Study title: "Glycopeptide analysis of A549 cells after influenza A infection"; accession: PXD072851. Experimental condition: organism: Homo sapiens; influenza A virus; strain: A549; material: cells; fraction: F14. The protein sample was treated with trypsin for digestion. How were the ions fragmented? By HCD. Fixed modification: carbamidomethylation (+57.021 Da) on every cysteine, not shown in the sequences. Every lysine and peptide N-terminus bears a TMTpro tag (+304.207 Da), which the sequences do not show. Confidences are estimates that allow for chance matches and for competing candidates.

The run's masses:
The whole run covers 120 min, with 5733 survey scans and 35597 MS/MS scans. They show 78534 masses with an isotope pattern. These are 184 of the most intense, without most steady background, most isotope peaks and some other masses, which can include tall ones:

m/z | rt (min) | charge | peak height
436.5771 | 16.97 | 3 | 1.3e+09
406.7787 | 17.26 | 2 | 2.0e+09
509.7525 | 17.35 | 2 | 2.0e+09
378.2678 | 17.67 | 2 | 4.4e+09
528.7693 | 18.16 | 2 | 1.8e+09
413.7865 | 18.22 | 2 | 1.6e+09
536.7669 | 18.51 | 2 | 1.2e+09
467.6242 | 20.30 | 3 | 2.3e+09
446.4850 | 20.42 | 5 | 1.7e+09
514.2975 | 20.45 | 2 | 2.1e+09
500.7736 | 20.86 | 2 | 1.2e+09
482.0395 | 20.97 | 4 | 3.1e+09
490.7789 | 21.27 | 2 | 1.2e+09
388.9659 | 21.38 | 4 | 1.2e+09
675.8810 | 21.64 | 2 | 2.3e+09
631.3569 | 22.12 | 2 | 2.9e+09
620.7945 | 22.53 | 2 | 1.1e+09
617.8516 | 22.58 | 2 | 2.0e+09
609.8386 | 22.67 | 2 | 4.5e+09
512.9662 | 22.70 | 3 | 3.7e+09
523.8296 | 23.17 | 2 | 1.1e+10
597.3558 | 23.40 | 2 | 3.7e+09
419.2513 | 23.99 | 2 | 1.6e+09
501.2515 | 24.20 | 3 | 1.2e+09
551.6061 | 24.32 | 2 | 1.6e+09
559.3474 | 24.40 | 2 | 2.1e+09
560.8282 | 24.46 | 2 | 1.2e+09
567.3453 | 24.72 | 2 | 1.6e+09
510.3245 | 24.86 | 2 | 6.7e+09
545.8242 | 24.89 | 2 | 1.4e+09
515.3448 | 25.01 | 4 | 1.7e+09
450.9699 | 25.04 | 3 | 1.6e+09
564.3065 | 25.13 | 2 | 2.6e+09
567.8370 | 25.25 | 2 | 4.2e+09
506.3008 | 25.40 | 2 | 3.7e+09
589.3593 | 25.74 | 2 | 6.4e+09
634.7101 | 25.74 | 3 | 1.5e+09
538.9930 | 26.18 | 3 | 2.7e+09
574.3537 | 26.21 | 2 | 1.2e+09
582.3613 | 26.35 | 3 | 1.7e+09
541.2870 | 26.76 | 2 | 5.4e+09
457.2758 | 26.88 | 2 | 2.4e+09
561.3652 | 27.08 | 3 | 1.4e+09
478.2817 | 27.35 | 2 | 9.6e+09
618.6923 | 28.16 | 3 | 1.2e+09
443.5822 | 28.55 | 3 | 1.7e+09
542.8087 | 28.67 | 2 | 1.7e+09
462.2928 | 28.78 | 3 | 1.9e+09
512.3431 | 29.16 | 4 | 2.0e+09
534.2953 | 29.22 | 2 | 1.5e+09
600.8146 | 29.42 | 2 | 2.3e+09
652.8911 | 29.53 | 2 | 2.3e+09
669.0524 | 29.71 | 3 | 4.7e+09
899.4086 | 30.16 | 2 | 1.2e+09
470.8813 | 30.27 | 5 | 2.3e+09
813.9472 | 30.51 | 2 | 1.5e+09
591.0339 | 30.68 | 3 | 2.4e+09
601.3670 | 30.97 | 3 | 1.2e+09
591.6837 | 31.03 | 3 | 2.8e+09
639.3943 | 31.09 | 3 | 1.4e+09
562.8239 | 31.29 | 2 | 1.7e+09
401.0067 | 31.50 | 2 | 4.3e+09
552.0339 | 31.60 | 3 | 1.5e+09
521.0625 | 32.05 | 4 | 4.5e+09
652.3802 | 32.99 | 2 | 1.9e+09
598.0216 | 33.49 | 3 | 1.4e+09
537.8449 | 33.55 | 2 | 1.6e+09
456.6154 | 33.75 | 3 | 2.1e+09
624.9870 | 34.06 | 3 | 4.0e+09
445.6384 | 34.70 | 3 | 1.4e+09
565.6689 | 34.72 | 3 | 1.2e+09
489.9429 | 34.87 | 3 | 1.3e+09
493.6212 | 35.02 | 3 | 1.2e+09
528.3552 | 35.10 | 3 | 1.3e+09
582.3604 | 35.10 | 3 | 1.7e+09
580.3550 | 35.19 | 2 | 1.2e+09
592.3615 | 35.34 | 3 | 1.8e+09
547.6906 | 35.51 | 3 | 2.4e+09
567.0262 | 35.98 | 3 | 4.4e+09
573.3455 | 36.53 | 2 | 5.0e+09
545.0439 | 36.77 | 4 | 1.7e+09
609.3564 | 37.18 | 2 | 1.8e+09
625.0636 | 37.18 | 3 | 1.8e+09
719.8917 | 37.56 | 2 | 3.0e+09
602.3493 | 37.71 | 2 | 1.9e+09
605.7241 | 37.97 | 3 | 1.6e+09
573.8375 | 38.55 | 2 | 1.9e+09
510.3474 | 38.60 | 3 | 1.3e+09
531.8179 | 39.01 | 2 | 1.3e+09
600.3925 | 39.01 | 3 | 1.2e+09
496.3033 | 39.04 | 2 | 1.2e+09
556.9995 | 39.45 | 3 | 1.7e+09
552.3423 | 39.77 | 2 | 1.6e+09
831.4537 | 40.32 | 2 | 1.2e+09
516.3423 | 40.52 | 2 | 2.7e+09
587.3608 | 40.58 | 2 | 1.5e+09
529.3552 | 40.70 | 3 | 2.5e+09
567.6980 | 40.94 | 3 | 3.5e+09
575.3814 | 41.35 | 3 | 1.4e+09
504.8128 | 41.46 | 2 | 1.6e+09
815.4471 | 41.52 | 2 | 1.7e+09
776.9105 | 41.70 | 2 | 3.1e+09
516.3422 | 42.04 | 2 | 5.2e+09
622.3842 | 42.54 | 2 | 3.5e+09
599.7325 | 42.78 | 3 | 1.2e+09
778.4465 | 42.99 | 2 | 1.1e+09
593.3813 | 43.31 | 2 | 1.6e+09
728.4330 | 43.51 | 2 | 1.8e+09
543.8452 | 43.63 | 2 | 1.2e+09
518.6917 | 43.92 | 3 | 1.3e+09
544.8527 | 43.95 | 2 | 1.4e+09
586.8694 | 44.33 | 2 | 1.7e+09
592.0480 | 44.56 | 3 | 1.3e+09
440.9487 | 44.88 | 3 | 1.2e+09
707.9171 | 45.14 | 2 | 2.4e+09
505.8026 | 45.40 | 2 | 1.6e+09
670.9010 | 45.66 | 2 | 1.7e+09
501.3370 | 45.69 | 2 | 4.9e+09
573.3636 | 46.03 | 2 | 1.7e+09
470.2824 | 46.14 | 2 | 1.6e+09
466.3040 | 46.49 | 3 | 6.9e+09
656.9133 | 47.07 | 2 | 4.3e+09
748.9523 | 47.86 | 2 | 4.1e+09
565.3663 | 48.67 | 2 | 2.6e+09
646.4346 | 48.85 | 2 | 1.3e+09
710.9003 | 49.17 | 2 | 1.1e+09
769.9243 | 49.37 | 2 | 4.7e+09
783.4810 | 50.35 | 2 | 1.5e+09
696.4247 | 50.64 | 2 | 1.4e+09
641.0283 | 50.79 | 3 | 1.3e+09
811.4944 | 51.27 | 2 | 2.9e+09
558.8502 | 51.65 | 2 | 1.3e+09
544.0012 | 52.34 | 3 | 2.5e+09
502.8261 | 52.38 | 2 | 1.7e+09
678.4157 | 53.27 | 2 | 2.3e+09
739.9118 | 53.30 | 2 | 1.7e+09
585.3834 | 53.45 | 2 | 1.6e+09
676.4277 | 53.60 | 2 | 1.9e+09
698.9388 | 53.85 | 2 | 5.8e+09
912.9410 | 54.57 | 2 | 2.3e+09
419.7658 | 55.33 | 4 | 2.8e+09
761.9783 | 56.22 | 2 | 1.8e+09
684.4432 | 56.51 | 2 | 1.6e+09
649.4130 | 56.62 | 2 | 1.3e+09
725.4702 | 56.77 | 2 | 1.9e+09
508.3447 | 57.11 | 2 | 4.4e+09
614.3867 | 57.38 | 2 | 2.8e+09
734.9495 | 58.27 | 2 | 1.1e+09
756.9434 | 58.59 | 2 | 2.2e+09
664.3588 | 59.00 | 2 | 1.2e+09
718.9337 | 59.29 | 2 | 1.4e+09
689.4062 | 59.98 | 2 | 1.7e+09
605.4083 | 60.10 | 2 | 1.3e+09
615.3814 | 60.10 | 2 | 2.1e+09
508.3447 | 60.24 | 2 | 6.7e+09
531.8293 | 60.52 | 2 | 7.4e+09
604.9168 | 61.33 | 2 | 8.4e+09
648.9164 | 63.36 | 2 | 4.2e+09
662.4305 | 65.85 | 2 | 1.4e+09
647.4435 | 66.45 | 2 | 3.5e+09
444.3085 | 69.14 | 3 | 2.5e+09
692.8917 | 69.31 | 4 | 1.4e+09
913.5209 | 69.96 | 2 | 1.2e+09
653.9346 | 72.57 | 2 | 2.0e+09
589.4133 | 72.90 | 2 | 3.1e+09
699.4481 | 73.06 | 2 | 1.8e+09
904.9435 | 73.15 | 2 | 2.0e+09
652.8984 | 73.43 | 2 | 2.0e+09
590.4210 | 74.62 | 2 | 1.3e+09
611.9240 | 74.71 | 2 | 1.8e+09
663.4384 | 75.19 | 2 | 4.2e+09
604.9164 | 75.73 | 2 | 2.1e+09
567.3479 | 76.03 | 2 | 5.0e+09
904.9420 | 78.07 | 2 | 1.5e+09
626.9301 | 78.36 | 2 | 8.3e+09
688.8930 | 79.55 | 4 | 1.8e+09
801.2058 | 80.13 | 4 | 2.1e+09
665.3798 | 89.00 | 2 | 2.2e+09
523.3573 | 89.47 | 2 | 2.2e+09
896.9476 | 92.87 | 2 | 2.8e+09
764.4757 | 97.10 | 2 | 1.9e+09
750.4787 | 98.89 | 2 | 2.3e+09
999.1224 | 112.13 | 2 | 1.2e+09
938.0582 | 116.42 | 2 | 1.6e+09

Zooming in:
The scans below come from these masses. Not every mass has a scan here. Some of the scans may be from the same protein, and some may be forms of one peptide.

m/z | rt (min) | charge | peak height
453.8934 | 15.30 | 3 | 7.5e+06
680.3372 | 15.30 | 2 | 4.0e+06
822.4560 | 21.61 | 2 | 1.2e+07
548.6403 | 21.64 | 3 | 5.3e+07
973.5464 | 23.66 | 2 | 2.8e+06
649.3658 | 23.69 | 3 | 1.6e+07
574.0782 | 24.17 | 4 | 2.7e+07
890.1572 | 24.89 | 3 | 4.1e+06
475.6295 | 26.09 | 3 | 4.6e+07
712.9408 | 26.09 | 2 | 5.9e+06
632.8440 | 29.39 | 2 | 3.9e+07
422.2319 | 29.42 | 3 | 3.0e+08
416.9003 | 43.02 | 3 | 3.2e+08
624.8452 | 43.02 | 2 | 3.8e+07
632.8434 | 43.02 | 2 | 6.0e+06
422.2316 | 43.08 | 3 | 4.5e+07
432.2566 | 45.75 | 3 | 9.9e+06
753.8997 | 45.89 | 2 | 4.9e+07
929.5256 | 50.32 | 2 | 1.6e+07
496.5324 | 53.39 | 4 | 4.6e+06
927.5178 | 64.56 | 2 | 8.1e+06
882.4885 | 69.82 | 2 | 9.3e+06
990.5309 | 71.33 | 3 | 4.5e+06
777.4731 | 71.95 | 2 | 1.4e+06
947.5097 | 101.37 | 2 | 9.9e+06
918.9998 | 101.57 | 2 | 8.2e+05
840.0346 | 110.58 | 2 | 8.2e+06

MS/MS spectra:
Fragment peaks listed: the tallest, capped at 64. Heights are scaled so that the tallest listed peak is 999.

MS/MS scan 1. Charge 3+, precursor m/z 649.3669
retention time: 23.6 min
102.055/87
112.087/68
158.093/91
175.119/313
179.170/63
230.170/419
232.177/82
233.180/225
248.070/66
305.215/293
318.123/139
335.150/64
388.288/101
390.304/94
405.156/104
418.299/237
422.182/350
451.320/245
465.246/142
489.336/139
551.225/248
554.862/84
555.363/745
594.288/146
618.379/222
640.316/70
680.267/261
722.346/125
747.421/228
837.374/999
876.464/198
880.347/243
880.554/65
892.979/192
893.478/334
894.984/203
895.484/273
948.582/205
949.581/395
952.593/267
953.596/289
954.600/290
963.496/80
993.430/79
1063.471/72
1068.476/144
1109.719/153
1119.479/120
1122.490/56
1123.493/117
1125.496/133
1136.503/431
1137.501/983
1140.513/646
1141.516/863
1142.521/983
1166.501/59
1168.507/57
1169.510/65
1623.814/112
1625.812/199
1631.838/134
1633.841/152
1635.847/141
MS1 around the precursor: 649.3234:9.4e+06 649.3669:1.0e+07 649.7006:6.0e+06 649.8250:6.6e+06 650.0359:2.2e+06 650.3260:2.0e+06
Top hit: CEQDPEKK - 99%
From: Exocyst complex component 8 (EXOC8, Q8IYI6)
Peak labels: 837.374 is b4, 555.363 is y4++, 305.215 is intact tag, 451.320 is y1, 1109.719 is y4, 594.288 is b2, 465.246 is b1, 722.346 is b3, 102.055 is Imm-E, 1063.471 is b6
Probably co-isolated: LAEEESCR (2+), giving 175.119 is y1, 335.150 is y2, 422.182 is y3, 489.336 is b2, 551.225 is y4, 618.379 is b3, 680.267 is y5, 747.421 is b4, 876.464 is b5, 880.347 is y7, 963.496 is b6

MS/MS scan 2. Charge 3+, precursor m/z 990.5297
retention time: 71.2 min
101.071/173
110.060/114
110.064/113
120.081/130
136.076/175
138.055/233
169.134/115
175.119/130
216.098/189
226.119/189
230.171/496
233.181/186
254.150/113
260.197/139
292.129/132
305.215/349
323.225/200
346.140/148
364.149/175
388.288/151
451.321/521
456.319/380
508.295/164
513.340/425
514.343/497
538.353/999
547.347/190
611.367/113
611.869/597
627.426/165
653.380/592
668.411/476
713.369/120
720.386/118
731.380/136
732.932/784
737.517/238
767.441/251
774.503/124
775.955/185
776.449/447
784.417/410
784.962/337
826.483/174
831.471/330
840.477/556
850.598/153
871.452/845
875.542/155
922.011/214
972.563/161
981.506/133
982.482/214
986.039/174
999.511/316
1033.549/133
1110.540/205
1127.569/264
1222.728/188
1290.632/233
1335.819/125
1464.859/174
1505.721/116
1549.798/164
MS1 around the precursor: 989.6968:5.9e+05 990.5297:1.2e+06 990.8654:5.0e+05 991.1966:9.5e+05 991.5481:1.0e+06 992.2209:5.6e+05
Top hit: KINEELESQYQQSMDSK - 99%
From: Small acidic protein (SMAP, O00193)
Peak labels: 538.353 is y2, 871.452 is y5, 732.932 is b7++, 611.869 is b5++, 653.380 is y3, 840.477 is b9++, 451.321 is y1, 668.411 is b6++, 776.449 is b8++, 784.417 is y4, 305.215 is intact tag, 831.471 is b9-H2O++, 999.511 is y6, 1127.569 is y7, 767.441 is b8-H2O++, 737.517 is b1, 1290.632 is y8, 982.482 is y6-NH3, 922.011 is b10++, 1110.540 is y7-NH3, 547.347 is b4++, 216.098 is internal SQ, 1222.728 is b5, 136.076 is Imm-Y, 986.039 is b11++, 1464.859 is b7, 101.071 is Imm-Q, 850.598 is b2, 981.506 is y6-H2O, 292.129 is internal QY, 1335.819 is b6, 1505.721 is y10

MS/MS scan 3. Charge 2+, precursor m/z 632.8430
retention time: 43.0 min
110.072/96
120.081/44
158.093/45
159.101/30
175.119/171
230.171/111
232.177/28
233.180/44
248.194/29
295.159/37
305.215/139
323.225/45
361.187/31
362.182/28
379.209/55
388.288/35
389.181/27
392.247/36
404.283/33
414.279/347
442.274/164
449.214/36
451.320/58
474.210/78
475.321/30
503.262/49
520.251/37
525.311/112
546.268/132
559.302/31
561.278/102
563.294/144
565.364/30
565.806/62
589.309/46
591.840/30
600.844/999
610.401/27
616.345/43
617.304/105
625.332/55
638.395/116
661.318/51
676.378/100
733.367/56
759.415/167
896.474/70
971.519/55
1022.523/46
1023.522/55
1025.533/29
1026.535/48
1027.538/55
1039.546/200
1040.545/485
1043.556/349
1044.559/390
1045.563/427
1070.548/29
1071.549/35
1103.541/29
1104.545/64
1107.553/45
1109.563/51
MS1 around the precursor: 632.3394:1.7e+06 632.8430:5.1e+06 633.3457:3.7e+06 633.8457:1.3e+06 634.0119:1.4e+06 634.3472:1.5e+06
Top hit: HM(ox)LPSGFR - 99%
From: Large ribosomal subunit protein eL32 (RPL32, P62910)
Peak labels: 600.844 is p-CH4SO++, 414.279 is a1, 175.119 is y1, 759.415 is y7-CH4SO, 442.274 is b1, 563.294 is y5, 305.215 is intact tag, 546.268 is y5-NH3, 638.395 is b3-CH4SO, 525.311 is b2-CH4SO, 676.378 is y6, 110.072 is Imm-H, 379.209 is y3, 589.309 is b2, 158.093 is y1-NH3, 120.081 is Imm-F, 449.214 is y4-NH3, 362.182 is y3-NH3, 389.181 is internal PSGF

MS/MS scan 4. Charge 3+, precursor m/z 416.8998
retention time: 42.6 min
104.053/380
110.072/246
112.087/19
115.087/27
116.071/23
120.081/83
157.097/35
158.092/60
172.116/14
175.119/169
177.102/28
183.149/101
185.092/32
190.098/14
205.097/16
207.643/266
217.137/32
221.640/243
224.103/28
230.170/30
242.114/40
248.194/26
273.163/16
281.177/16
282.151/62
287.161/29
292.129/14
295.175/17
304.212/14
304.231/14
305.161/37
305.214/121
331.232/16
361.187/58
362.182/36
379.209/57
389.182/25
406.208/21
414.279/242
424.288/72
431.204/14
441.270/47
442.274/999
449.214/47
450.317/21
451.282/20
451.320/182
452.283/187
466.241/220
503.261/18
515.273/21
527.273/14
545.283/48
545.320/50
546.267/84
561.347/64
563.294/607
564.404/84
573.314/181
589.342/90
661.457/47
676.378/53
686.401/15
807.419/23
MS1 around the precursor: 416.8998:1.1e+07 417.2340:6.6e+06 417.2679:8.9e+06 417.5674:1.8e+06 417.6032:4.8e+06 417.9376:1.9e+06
Compared with scan 3, this peptide measures about 15.99 Da lighter. The peaks in common include that scan's b1, y1, y3, y5 and y6. Moved by the same mass: scan 3's b2 to 573.314.
Top hit: HMLPSGFR - 99%
From: Large ribosomal subunit protein eL32 (RPL32, P62910)
Peak labels: 442.274 is b1, 563.294 is y5, 104.053 is Imm-M, 110.072 is Imm-H, 221.640 is b1++, 414.279 is a1, 466.241 is y4, 573.314 is b2, 175.119 is y1, 305.214 is intact tag, 546.267 is y5-NH3, 120.081 is Imm-F, 282.151 is y5++, 158.092 is y1-NH3, 379.209 is y3, 676.378 is y6, 545.320 is a2, 545.283 is y5-H2O, 449.214 is y4-NH3, 242.114 is internal PSG, 305.161 is y2-NH3, 362.182 is y3-NH3, 157.097 is internal PS-CO, 185.092 is internal PS, 287.161 is b2++, 177.102 is internal GF-CO, 224.103 is internal PSG-H2O, 389.182 is internal PSGF, 807.419 is y7, 112.087 is Imm-R-NH3, 205.097 is internal GF, 686.401 is b3, 292.129 is internal SGF

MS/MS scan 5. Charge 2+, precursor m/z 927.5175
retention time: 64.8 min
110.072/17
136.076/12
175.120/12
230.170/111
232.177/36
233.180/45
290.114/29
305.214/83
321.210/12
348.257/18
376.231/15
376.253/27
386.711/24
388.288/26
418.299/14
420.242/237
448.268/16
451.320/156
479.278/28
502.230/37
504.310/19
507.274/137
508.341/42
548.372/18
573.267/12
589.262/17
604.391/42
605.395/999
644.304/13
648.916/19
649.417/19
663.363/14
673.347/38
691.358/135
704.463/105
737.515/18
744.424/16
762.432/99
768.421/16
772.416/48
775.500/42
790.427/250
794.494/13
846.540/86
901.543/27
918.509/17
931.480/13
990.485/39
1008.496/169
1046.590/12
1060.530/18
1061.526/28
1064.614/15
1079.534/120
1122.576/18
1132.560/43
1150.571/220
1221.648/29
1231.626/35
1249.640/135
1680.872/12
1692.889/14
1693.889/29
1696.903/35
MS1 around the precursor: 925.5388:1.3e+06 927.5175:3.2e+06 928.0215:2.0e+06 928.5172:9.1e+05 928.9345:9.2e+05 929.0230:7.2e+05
Top hit: AQTYYETLEK - 90%
From: DENN domain-containing protein 5A (DENND5A, Q6IQ26)
Peak labels: 451.320 is y1, 305.214 is intact tag, 376.253 is b1, 504.310 is b2, 1060.530 is b6, 348.257 is a1, 918.509 is p-H2O++, 768.421 is b4, 931.480 is b5, 794.494 is y4, 136.076 is Imm-Y

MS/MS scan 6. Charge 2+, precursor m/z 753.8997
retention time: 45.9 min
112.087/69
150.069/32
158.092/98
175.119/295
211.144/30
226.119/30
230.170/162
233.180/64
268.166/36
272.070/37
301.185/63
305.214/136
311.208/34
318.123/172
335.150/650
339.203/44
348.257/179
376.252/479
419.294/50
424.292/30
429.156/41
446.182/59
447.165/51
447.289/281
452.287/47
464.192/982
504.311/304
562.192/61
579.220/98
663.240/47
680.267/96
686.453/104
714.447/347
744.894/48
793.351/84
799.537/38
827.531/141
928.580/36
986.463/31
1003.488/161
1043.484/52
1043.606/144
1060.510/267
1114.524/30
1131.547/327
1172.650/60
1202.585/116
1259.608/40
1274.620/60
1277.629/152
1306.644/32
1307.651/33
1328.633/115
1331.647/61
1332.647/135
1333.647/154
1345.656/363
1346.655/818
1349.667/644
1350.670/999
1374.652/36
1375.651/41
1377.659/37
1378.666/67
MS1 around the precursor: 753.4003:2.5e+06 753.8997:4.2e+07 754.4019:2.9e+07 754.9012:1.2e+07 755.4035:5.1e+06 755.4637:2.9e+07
Top hit: AAGPLLTDECR - 99%
From: ADP-ribose glycohydrolase MACROD1 (MACROD1, Q9BQ69)
Peak labels: 464.192 is y3, 335.150 is y2, 376.252 is b1, 714.447 is b5, 1131.547 is y10, 504.311 is b3, 175.119 is y1, 447.289 is b2, 1060.510 is y9, 348.257 is a1, 318.123 is y2-NH3, 1003.488 is y8, 1043.606 is b8, 827.531 is b6, 305.214 is intact tag, 686.453 is a5, 158.092 is y1-NH3, 579.220 is y4, 680.267 is y5, 793.351 is y6, 112.087 is Imm-R-NH3, 562.192 is y4-NH3, 1172.650 is b9, 446.182 is y3-H2O, 1043.484 is y9-NH3, 447.165 is y3-NH3, 419.294 is a2, 744.894 is p-H2O++, 663.240 is y5-NH3, 339.203 is internal AGPL, 799.537 is a6, 928.580 is b7, 268.166 is internal GPL, 986.463 is y8-NH3, 1114.524 is y10-NH3, 226.119 is internal AGP, 211.144 is internal PL

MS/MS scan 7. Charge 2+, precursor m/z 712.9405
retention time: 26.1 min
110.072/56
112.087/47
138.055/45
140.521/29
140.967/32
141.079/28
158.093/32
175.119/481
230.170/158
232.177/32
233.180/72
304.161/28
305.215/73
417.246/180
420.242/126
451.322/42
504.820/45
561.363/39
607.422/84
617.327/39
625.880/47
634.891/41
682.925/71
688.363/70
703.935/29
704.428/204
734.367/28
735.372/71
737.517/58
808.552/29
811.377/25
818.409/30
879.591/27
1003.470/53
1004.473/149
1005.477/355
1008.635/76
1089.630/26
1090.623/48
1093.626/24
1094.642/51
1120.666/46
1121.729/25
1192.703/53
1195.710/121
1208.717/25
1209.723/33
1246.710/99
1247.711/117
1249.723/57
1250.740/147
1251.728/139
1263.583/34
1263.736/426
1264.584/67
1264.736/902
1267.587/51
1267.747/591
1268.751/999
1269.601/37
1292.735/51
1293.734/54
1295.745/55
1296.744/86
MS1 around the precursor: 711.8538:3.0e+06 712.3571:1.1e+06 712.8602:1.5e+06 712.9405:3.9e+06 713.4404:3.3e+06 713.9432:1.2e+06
Top hit: KAAELER - 99%
From: Secretory carrier-associated membrane protein 2 (SCAMP2, O15127)
Peak labels: 175.119 is y1, 704.428 is p-NH3++, 417.246 is y3, 1008.635 is b4, 305.215 is intact tag, 688.363 is y6, 737.517 is b1, 112.087 is Imm-R-NH3, 625.880 is b6++, 504.820 is b4++, 617.327 is y5, 561.363 is b5++, 158.093 is y1-NH3, 808.552 is b2, 703.935 is p-H2O++, 304.161 is y2, 879.591 is b3, 1121.729 is b5

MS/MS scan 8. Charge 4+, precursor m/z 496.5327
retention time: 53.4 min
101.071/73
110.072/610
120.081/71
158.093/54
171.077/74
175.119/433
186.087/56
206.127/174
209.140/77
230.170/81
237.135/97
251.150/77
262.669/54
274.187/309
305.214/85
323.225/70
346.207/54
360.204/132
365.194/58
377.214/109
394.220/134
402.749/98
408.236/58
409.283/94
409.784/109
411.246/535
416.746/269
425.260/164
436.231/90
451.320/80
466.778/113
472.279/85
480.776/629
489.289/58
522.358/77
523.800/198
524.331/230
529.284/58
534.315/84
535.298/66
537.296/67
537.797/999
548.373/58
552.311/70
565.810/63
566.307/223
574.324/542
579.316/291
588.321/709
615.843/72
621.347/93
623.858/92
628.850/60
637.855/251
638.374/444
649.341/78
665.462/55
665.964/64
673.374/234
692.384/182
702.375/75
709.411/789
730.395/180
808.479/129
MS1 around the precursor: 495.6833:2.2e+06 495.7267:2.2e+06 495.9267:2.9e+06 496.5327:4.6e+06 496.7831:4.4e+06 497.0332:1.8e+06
Top hit: ERELQNTVANLHVR - 99%
From: Secretory carrier-associated membrane protein 2 (SCAMP2, O15127)
Peak labels: 537.797 is b6++, 709.411 is y6, 588.321 is b7++, 480.776 is b5++, 110.072 is Imm-H, 411.246 is y3, 638.374 is y5, 175.119 is y1, 274.187 is y2, 579.316 is b7-H2O++, 416.746 is b4++, 637.855 is b8++, 673.374 is b9++, 524.331 is y4, 692.384 is y6-NH3, 730.395 is b10++, 206.127 is y3++, 394.220 is y3-NH3, 360.204 is b3++, 808.479 is y7, 237.135 is internal HV, 621.347 is y5-NH3, 623.858 is y11-H2O++, 436.231 is internal ANLH, 305.214 is intact tag, 251.150 is internal LH, 209.140 is internal HV-CO, 702.375 is b3-NH3, 101.071 is Imm-Q, 628.850 is b8-H2O++, 408.236 is b4-NH3++, 529.284 is b6-NH3++, 365.194 is internal NLH, 186.087 is internal AN, 262.669 is y4++, 158.093 is y1-NH3

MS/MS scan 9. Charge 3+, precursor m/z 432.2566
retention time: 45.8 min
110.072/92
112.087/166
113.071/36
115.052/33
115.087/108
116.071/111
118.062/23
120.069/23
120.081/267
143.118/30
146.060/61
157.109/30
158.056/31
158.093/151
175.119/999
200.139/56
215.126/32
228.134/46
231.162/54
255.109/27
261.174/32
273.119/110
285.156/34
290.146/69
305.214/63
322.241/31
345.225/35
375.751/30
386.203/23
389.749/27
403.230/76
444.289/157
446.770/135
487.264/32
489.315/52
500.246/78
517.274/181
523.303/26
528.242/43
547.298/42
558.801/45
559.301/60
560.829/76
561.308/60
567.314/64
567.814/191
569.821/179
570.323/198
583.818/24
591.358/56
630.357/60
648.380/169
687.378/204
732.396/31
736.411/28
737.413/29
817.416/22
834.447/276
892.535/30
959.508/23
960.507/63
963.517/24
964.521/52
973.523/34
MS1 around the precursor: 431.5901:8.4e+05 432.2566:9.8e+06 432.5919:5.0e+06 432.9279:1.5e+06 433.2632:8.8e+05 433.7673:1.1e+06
Top hit: RFGLNIDR - 99%
From: NADH dehydrogenase [ubiquinone] iron-sulfur protein 5 (NDUFS5, O43920)
Peak labels: 175.119 is y1, 834.447 is y7, 120.081 is Imm-F, 687.378 is y6, 517.274 is y4, 648.380 is b3-NH3, 112.087 is Imm-R-NH3, 158.093 is y1-NH3, 446.770 is b5++, 273.119 is y2-NH3, 500.246 is y4-NH3, 403.230 is y3, 560.829 is b7++, 290.146 is y2, 305.214 is intact tag, 630.357 is y5, 591.358 is b2-NH3, 200.139 is internal LN-CO, 231.162 is b1++, 228.134 is internal LN, 285.156 is internal GLN, 157.109 is y1-H2O, 892.535 is b5, 389.749 is b4++, 386.203 is y3-NH3, 817.416 is y7-NH3

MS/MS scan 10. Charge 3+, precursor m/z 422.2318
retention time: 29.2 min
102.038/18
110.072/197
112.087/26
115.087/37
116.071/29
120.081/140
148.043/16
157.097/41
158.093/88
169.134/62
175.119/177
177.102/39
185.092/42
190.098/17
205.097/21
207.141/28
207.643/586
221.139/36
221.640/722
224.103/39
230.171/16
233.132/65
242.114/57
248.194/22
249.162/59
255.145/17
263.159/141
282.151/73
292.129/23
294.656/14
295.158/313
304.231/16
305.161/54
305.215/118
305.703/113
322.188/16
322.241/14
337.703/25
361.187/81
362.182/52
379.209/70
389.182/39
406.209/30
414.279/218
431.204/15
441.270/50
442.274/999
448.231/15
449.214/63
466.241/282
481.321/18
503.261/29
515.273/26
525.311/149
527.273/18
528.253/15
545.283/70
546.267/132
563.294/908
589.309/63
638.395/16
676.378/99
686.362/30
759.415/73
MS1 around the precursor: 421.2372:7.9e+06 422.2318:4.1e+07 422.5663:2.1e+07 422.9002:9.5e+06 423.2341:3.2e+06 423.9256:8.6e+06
The same neutral mass as scan 3, at another charge, but 14 min earlier. The peaks in common include that scan's b1, b2, y1, y3, y5 and y6.
Top hit: HM(ox)LPSGFR - 99%
From: Large ribosomal subunit protein eL32 (RPL32, P62910)
Peak labels: 442.274 is b1, 563.294 is y5, 221.640 is b1++, 295.158 is b2++, 466.241 is y4, 414.279 is a1, 110.072 is Imm-H, 175.119 is y1, 525.311 is b2-CH4SO, 120.081 is Imm-F, 546.267 is y5-NH3, 305.215 is intact tag, 676.378 is y6, 158.093 is y1-NH3, 759.415 is y7-CH4SO, 282.151 is y5++, 545.283 is y5-H2O, 379.209 is y3, 449.214 is y4-NH3, 589.309 is b2, 242.114 is internal PSG, 305.161 is y2-NH3, 362.182 is y3-NH3, 185.092 is internal PS, 157.097 is internal PS-CO, 389.182 is internal PSGF, 177.102 is internal GF-CO, 224.103 is internal PSG-H2O, 112.087 is Imm-R-NH3, 292.129 is internal SGF, 205.097 is internal GF, 638.395 is b3-CH4SO, 322.188 is y2, 448.231 is y4-H2O

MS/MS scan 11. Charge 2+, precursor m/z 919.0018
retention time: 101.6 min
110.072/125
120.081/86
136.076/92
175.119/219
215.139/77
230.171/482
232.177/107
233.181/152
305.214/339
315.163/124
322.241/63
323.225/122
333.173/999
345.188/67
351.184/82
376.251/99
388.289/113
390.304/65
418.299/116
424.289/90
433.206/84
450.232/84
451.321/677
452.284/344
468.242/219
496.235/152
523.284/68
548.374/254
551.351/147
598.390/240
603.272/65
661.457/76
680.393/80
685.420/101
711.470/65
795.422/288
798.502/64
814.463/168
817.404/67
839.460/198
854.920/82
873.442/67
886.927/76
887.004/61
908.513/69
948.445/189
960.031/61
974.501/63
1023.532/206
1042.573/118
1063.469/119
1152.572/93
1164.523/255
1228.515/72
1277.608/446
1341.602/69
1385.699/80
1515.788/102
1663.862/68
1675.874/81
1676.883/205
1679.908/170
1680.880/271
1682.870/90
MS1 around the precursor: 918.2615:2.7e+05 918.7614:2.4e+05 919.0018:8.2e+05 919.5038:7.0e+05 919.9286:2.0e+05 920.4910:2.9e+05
Top hit: FVEDLDESFK - 99%
From: Protein disulfide-isomerase TMX3 (TMX3, Q96JJ7)
Peak labels: 451.321 is y1, 452.284 is b1, 305.214 is intact tag, 795.422 is b4, 598.390 is y2, 1023.532 is b6, 814.463 is y4, 551.351 is b2, 1042.573 is y6, 685.420 is y3, 1152.572 is b7, 424.289 is a1, 120.081 is Imm-F, 1385.699 is y9, 680.393 is b3, 908.513 is b5

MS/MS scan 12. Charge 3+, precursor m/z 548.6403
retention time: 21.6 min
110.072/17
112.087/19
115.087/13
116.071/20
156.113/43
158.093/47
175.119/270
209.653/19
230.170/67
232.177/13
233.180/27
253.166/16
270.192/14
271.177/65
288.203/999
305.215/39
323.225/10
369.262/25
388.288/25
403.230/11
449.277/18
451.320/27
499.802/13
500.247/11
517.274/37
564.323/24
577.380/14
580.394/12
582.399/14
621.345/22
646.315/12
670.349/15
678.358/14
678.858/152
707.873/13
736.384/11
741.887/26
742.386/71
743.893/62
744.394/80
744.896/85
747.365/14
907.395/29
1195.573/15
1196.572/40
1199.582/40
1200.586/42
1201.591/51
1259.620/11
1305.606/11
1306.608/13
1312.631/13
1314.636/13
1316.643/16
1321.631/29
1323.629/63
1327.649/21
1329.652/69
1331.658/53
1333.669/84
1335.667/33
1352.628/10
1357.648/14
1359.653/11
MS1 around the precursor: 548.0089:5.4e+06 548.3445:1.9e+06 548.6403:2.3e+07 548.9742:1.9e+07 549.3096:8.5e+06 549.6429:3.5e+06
Top hit: KCTENDIR - 99%
From: CUGBP Elav-like family member 1 (CELF1, Q92879)
Peak labels: 288.203 is y2, 175.119 is y1, 678.858 is b6++, 271.177 is y2-NH3, 158.093 is y1-NH3, 305.215 is intact tag, 517.274 is y4, 907.395 is y7, 369.262 is b1++, 564.323 is b4++, 621.345 is b5++, 112.087 is Imm-R-NH3, 449.277 is b2++, 670.349 is b6-NH3++, 270.192 is y2-H2O, 747.365 is y6, 499.802 is b3++, 646.315 is y5, 403.230 is y3, 500.247 is y4-NH3

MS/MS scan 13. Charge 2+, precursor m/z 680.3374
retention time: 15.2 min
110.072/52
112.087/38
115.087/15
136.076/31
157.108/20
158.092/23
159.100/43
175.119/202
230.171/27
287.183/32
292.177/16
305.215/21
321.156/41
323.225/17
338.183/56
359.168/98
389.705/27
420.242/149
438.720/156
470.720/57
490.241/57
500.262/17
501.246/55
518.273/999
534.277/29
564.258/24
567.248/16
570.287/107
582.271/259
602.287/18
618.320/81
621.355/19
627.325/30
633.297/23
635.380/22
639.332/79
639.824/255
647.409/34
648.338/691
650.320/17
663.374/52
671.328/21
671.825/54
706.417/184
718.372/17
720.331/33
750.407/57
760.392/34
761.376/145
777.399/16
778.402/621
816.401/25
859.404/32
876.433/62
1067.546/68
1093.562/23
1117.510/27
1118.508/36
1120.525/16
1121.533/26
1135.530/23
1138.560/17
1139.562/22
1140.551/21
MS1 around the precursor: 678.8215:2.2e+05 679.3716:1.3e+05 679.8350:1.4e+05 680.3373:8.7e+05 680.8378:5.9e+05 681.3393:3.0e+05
Top hit: DSRDPM(ox)YR - 98%
From: Nuclear receptor coactivator 5 (NCOA5, Q9HCD5)
Peak labels: 518.273 is y4-CH4SO, 648.338 is p-CH4SO++, 778.402 is b4, 582.271 is y4, 175.119 is y1, 438.720 is y7-CH4SO++, 420.242 is b1, 761.376 is b4-NH3, 359.168 is internal SRD, 876.433 is y7-CH4SO, 470.720 is y7++, 750.407 is a4, 338.183 is y2, 671.825 is p-NH3++, 663.374 is b3, 321.156 is y2-NH3, 112.087 is Imm-R-NH3, 760.392 is b4-H2O, 136.076 is Imm-Y, 389.705 is b4++, 564.258 is y4-H2O, 633.297 is y5-CH4SO, 158.092 is y1-NH3, 635.380 is a3, 305.215 is intact tag, 671.328 is p-H2O++, 157.108 is y1-H2O

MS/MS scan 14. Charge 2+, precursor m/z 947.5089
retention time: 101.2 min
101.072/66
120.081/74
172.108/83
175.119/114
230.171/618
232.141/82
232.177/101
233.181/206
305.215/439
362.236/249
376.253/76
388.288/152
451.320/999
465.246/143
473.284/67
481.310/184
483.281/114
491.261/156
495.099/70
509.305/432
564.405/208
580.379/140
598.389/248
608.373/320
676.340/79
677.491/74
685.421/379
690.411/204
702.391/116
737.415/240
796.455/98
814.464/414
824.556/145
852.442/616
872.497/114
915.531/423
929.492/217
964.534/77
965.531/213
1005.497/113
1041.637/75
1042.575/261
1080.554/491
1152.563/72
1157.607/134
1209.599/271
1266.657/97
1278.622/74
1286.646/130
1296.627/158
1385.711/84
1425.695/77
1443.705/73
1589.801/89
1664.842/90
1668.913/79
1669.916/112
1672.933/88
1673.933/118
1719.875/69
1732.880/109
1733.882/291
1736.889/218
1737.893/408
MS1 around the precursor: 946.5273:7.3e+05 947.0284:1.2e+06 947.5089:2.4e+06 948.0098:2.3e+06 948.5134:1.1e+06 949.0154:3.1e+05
Against scan 11, this peptide measures about 57.01 Da heavier. The peaks in common include that scan's y1, y2, y3, y4, y6 and y9. Shifted by that mass: scan 11's b1 to 509.305 (b2 here), b2 to 608.373 (b3 here), b3 to 737.415 (b4 here), b4 to 852.442 (b5 here), b5 to 965.531 (b6 here).
Top hit: GFVEDLDESFK - 99%
From: Protein disulfide-isomerase TMX3 (TMX3, Q96JJ7)
Peak labels: 451.320 is y1, 852.442 is b5, 1080.554 is b7, 305.215 is intact tag, 509.305 is b2, 814.464 is y4, 685.421 is y3, 608.373 is b3, 1209.599 is b8, 1042.575 is y6, 362.236 is b1, 598.389 is y2, 737.415 is b4, 929.492 is y5, 965.531 is b6, 481.310 is a2, 1296.627 is b9, 465.246 is y5++, 580.379 is a3, 1157.607 is y7, 1286.646 is y8, 796.455 is y4-H2O, 1385.711 is y9, 1425.695 is b10-H2O, 120.081 is Imm-F, 1278.622 is b9-H2O, 1443.705 is b10

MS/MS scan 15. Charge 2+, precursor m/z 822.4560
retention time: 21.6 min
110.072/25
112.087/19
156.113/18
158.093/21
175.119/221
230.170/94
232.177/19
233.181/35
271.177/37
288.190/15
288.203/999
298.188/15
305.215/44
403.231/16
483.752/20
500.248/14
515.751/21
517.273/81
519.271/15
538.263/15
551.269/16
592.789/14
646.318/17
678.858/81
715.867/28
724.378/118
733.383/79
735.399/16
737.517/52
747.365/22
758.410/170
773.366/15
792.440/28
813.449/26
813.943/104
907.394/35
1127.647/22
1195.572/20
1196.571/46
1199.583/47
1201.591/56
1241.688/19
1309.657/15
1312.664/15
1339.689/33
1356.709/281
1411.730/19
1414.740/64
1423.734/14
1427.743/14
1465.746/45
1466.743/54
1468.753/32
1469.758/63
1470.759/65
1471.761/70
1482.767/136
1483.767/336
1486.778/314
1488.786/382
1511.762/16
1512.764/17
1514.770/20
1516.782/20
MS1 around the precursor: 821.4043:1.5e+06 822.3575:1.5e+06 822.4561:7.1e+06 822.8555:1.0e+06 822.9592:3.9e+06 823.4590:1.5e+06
Same neutral mass as scan 12, in a different charge state and at about the same time. Shared peaks include scan 12's b6++, y1, y2, y3, y4, y5, y6 and y7.
Top hit: KCTENDIR - 99%
From: CUGBP Elav-like family member 1 (CELF1, Q92879)
Peak labels: 288.203 is y2, 1356.709 is b6, 175.119 is y1, 813.943 is p-NH3++, 678.858 is b6++, 517.273 is y4, 737.517 is b1, 305.215 is intact tag, 271.177 is y2-NH3, 907.394 is y7, 1339.689 is b6-NH3, 813.449 is p-H2O++, 747.365 is y6, 1127.647 is b4, 158.093 is y1-NH3, 112.087 is Imm-R-NH3, 1241.688 is b5, 646.318 is y5, 735.399 is b7++, 403.231 is y3, 500.248 is y4-NH3

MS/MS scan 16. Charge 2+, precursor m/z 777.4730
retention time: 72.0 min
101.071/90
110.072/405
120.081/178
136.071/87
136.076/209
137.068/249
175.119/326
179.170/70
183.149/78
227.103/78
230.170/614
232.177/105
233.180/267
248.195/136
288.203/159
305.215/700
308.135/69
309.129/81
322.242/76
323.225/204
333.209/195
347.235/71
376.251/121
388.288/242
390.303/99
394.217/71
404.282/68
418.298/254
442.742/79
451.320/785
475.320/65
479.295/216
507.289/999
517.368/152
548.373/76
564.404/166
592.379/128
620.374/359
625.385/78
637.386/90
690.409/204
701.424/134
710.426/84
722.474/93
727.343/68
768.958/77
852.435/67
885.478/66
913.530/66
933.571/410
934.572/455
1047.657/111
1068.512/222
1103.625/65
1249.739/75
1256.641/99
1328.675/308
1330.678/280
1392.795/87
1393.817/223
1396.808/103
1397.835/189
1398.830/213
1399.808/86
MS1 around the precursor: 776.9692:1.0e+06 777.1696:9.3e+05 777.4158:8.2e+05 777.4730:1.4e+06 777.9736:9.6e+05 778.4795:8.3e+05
Top hit: no reliable match

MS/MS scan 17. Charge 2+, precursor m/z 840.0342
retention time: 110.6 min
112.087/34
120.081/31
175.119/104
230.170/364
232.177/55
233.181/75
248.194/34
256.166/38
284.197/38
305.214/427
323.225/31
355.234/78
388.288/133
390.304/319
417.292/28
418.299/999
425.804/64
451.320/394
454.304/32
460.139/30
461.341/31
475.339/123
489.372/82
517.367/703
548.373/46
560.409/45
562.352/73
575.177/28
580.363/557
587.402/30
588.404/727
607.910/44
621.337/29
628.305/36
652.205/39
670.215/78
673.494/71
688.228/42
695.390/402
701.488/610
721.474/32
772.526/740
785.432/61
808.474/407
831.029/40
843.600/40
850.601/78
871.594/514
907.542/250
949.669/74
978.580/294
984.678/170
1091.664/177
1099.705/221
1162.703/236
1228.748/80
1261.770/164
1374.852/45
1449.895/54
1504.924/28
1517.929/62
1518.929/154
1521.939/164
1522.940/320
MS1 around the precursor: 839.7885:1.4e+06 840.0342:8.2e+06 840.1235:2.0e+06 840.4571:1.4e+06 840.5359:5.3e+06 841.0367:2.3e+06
Top hit: LVALAVIDEK - 99%
From: Protein disulfide-isomerase TMX3 (TMX3, Q96JJ7)
Peak labels: 418.299 is b1, 772.526 is b5, 588.404 is b3, 517.367 is b2, 701.488 is b4, 580.363 is y2, 871.594 is b6, 305.214 is intact tag, 808.474 is y4, 695.390 is y3, 451.320 is y1, 390.304 is a1, 978.580 is y6, 907.542 is y5, 1162.703 is y8, 1099.705 is b8, 1091.664 is y7, 984.678 is b7, 1261.770 is y9, 489.372 is a2, 1228.748 is b9, 355.234 is internal VALA, 562.352 is y2-H2O, 673.494 is a4, 560.409 is a3, 831.029 is p-H2O++, 843.600 is a6, 256.166 is internal ALA, 284.197 is internal VAL

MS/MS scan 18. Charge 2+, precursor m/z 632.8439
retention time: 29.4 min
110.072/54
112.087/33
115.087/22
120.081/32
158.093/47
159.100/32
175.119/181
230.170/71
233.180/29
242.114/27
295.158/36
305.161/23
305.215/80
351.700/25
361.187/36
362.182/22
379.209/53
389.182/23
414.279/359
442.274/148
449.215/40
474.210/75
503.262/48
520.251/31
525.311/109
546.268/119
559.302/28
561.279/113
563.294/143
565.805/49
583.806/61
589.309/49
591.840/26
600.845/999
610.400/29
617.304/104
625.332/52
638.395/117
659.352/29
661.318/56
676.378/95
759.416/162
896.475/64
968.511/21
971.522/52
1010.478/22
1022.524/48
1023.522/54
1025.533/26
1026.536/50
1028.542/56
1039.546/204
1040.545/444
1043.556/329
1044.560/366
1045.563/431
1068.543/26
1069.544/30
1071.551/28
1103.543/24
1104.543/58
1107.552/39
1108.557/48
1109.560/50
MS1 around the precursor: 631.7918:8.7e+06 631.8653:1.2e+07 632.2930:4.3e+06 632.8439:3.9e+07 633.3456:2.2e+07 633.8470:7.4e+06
The same neutral mass as scan 10, at another charge and at about the same time. The peaks in common include scan 10's b1, b2, y1, y3, y5 and y6.
Top hit: HM(ox)LPSGFR - 99%
From: Large ribosomal subunit protein eL32 (RPL32, P62910)
Peak labels: 600.845 is p-CH4SO++, 414.279 is a1, 175.119 is y1, 759.416 is y7-CH4SO, 442.274 is b1, 563.294 is y5, 546.268 is y5-NH3, 638.395 is b3-CH4SO, 525.311 is b2-CH4SO, 676.378 is y6, 305.215 is intact tag, 110.072 is Imm-H, 379.209 is y3, 589.309 is b2, 158.093 is y1-NH3, 449.215 is y4-NH3, 112.087 is Imm-R-NH3, 120.081 is Imm-F, 659.352 is y6-NH3, 242.114 is internal PSG, 389.182 is internal PSGF, 305.161 is y2-NH3, 362.182 is y3-NH3

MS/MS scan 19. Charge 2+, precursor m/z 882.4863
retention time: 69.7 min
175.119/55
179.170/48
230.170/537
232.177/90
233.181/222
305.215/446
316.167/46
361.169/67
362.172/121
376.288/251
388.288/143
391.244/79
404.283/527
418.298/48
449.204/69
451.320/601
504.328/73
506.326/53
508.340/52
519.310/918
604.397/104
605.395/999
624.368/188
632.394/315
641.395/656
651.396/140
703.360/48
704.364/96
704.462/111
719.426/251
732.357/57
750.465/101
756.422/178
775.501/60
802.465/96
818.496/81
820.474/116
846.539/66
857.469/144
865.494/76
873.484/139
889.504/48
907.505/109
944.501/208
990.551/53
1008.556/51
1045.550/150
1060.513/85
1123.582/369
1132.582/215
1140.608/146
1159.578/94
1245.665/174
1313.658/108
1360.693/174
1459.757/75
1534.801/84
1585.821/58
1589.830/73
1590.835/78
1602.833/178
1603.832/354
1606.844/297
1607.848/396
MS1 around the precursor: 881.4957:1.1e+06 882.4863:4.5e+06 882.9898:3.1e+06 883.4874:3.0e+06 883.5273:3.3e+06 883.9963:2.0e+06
Top hit: VDLSTSTDW(kyn)K - 90%
From: ADP-ribose glycohydrolase MACROD1 (MACROD1, Q9BQ69)
Peak labels: 519.310 is b2, 641.395 is y2, 451.320 is y1, 404.283 is b1, 305.215 is intact tag, 1123.582 is b8, 632.394 is b3, 376.288 is a1, 719.426 is b4, 1132.582 is y7, 944.501 is y5, 624.368 is y2-NH3, 756.422 is y3, 1245.665 is y8, 1360.693 is y9, 1045.550 is y6, 857.469 is y4, 873.484 is p-H2O++, 820.474 is b5, 907.505 is b6, 1313.658 is b9, 604.397 is a3, 802.465 is b5-H2O, 990.551 is b7-H2O, 1008.556 is b7

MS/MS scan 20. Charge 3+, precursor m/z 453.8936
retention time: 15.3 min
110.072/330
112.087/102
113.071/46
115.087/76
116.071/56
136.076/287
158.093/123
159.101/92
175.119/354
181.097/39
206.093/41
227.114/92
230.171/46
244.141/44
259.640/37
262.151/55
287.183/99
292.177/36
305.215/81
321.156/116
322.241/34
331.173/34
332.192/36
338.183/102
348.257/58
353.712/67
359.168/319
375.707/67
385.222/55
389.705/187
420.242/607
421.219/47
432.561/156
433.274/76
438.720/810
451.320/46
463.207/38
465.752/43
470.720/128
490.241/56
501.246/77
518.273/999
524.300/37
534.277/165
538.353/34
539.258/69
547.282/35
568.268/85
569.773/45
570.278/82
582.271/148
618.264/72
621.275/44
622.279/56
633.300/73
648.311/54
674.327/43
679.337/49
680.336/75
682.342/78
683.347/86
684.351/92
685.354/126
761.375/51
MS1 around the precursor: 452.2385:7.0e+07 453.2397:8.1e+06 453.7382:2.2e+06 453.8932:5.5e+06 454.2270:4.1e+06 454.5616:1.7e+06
Same neutral mass as scan 13, in a different charge state and at about the same time. The peaks in common include that scan's b1, b4++, y1, y2, y4 and y7++.
Top hit: DSRDPM(ox)YR - 99%
From: Nuclear receptor coactivator 5 (NCOA5, Q9HCD5)
Peak labels: 518.273 is y4-CH4SO, 438.720 is y7-CH4SO++, 420.242 is b1, 175.119 is y1, 359.168 is internal SRD, 136.076 is Imm-Y, 389.705 is b4++, 432.561 is p-CH4SO+++, 582.271 is y4, 470.720 is y7++, 158.093 is y1-NH3, 321.156 is y2-NH3, 338.183 is y2, 112.087 is Imm-R-NH3, 305.215 is intact tag, 680.336 is p++, 633.300 is y5-CH4SO, 761.375 is b4-NH3, 421.219 is y3-CH4SO, 332.192 is b3++

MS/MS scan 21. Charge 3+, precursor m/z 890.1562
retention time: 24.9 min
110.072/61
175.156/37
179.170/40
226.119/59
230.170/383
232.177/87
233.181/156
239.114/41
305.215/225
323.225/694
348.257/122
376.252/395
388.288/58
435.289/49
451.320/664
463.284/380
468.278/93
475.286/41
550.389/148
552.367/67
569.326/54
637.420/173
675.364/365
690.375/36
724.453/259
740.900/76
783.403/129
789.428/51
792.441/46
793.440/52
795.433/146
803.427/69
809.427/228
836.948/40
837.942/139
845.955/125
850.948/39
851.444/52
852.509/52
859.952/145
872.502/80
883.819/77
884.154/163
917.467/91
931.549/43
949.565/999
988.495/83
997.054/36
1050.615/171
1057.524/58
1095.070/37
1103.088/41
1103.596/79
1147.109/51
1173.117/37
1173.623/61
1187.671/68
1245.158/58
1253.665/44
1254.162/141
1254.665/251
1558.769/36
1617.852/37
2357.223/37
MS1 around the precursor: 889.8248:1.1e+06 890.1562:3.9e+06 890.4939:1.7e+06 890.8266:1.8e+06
Top hit: unknown

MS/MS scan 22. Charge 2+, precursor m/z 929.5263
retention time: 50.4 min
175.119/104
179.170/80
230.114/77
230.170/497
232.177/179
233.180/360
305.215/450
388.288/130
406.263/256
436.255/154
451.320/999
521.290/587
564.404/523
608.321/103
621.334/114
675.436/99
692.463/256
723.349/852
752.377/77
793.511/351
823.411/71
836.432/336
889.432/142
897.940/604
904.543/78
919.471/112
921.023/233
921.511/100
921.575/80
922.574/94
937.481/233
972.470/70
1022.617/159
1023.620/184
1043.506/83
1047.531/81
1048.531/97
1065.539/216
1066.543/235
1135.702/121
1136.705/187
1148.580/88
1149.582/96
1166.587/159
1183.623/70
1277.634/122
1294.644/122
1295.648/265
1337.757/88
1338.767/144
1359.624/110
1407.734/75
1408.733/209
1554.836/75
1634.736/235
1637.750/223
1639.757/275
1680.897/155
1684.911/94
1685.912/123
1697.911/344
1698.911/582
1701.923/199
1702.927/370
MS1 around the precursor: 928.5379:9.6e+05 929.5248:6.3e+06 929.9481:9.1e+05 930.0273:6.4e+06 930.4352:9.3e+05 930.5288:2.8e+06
Top hit: TDSDLTQTQLK - 99%
From: Protein angel homolog 2 (ANGEL2, Q5VTE6)
Peak labels: 451.320 is y1, 723.349 is b4, 521.290 is b2, 564.404 is y2, 305.215 is intact tag, 793.511 is y4, 836.432 is b5, 692.463 is y3, 406.263 is b1, 1066.543 is b7 iso1, 937.481 is b6, 1065.539 is b7, 1023.620 is y6 iso1, 1166.587 is b8, 1022.617 is y6, 1338.767 is y9 iso1, 1294.644 is b9, 1135.702 is y7, 919.471 is b6-H2O, 608.321 is b3, 675.436 is y3-NH3, 1048.531 is b7-H2O iso1, 1149.582 is b8-H2O iso1, 922.574 is y5 iso1, 1337.757 is y9, 1148.580 is b8-H2O, 1047.531 is b7-H2O, 921.575 is y5, 904.543 is y5-NH3, 230.114 is internal TQ, 1407.734 is b10
Probably co-isolated: MGQMAM(ox)GGAMGINNR (2+), giving 175.119 is y1, 621.334 is b3, 752.377 is b4, 823.411 is b5, 889.432 is y9

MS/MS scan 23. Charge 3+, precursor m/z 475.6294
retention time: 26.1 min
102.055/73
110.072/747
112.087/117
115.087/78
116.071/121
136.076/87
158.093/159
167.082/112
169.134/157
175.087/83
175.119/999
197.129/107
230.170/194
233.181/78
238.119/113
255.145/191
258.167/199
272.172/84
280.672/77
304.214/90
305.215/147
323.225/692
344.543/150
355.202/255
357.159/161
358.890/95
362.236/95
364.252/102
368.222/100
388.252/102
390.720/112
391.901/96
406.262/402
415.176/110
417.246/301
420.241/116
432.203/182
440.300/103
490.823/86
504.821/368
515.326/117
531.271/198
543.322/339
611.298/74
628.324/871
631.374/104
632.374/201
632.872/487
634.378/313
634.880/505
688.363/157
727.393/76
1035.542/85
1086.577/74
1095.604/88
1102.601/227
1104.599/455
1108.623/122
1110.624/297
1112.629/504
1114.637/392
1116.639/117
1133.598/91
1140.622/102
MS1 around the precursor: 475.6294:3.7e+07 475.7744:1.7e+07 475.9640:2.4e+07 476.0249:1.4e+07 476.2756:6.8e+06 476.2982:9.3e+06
Same neutral mass as scan 7, at another charge and at about the same time. The peaks in common include that scan's b4++, y1, y3 and y6.
Top hit: KAAELER - 95%
From: Secretory carrier-associated membrane protein 2 (SCAMP2, O15127)
Peak labels: 175.119 is y1, 504.821 is b4++, 417.246 is y3, 158.093 is y1-NH3, 688.363 is y6, 305.215 is intact tag, 112.087 is Imm-R-NH3, 440.300 is b3++, 102.055 is Imm-E

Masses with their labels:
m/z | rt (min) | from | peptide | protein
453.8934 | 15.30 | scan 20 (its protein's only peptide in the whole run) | DSRDPM(ox)YR | NCOA5 (rests on one peptide)
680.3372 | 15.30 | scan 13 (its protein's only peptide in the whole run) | DSRDPM(ox)YR | NCOA5 (rests on one peptide)
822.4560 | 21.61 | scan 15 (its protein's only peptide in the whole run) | KCTENDIR | CELF1 (rests on one peptide)
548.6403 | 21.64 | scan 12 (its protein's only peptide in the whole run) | KCTENDIR | CELF1 (rests on one peptide)
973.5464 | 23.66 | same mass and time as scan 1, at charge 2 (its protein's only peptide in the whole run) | CEQDPEKK | EXOC8 (rests on one peptide)
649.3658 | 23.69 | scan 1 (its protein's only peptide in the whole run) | CEQDPEKK | EXOC8 (rests on one peptide)
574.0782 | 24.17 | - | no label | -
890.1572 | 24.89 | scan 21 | no label | -
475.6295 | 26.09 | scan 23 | KAAELER | SCAMP2
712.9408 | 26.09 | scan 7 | KAAELER | SCAMP2
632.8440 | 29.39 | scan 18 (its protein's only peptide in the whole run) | HM(ox)LPSGFR | RPL32 (rests on one peptide)
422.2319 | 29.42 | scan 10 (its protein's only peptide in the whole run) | HM(ox)LPSGFR | RPL32 (rests on one peptide)
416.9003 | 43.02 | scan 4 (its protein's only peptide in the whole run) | HMLPSGFR | RPL32 (rests on one peptide)
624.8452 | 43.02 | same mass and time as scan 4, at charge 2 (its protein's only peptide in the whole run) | HMLPSGFR | RPL32 (rests on one peptide)
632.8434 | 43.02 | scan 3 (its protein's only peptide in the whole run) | HM(ox)LPSGFR | RPL32 (rests on one peptide)
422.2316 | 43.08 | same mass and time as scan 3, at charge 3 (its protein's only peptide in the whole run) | HM(ox)LPSGFR | RPL32 (rests on one peptide)
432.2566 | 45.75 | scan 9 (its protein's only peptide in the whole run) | RFGLNIDR | NDUFS5 (rests on one peptide)
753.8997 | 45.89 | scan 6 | AAGPLLTDECR | MACROD1
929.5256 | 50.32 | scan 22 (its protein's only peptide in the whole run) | TDSDLTQTQLK | ANGEL2 (rests on one peptide)
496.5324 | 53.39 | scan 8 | ERELQNTVANLHVR | SCAMP2
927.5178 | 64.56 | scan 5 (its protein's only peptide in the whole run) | AQTYYETLEK | DENND5A (rests on one peptide)
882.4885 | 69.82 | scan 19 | VDLSTSTDW(kyn)K | MACROD1
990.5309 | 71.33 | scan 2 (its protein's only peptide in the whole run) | KINEELESQYQQSMDSK | SMAP (rests on one peptide)
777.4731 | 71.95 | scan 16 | no label | -
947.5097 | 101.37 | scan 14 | GFVEDLDESFK | TMX3
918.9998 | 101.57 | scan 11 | FVEDLDESFK | TMX3
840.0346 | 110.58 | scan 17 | LVALAVIDEK | TMX3

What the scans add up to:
- Scans 6 and 19: 2 peptides of ADP-ribose glycohydrolase MACROD1 (MACROD1, Q9BQ69). These scans cover residues 87-96 and 190-200 of its 325 residues.
- Scans 7, 8 and 23: 2 peptides of Secretory carrier-associated membrane protein 2 (SCAMP2, O15127). These scans cover residues 95-101 and 103-116 of its 329 residues.
- Scans 11, 14 and 17: 3 peptides of Protein disulfide-isomerase TMX3 (TMX3, Q96JJ7). These scans cover residues 26-36 and 248-257 of its 454 residues.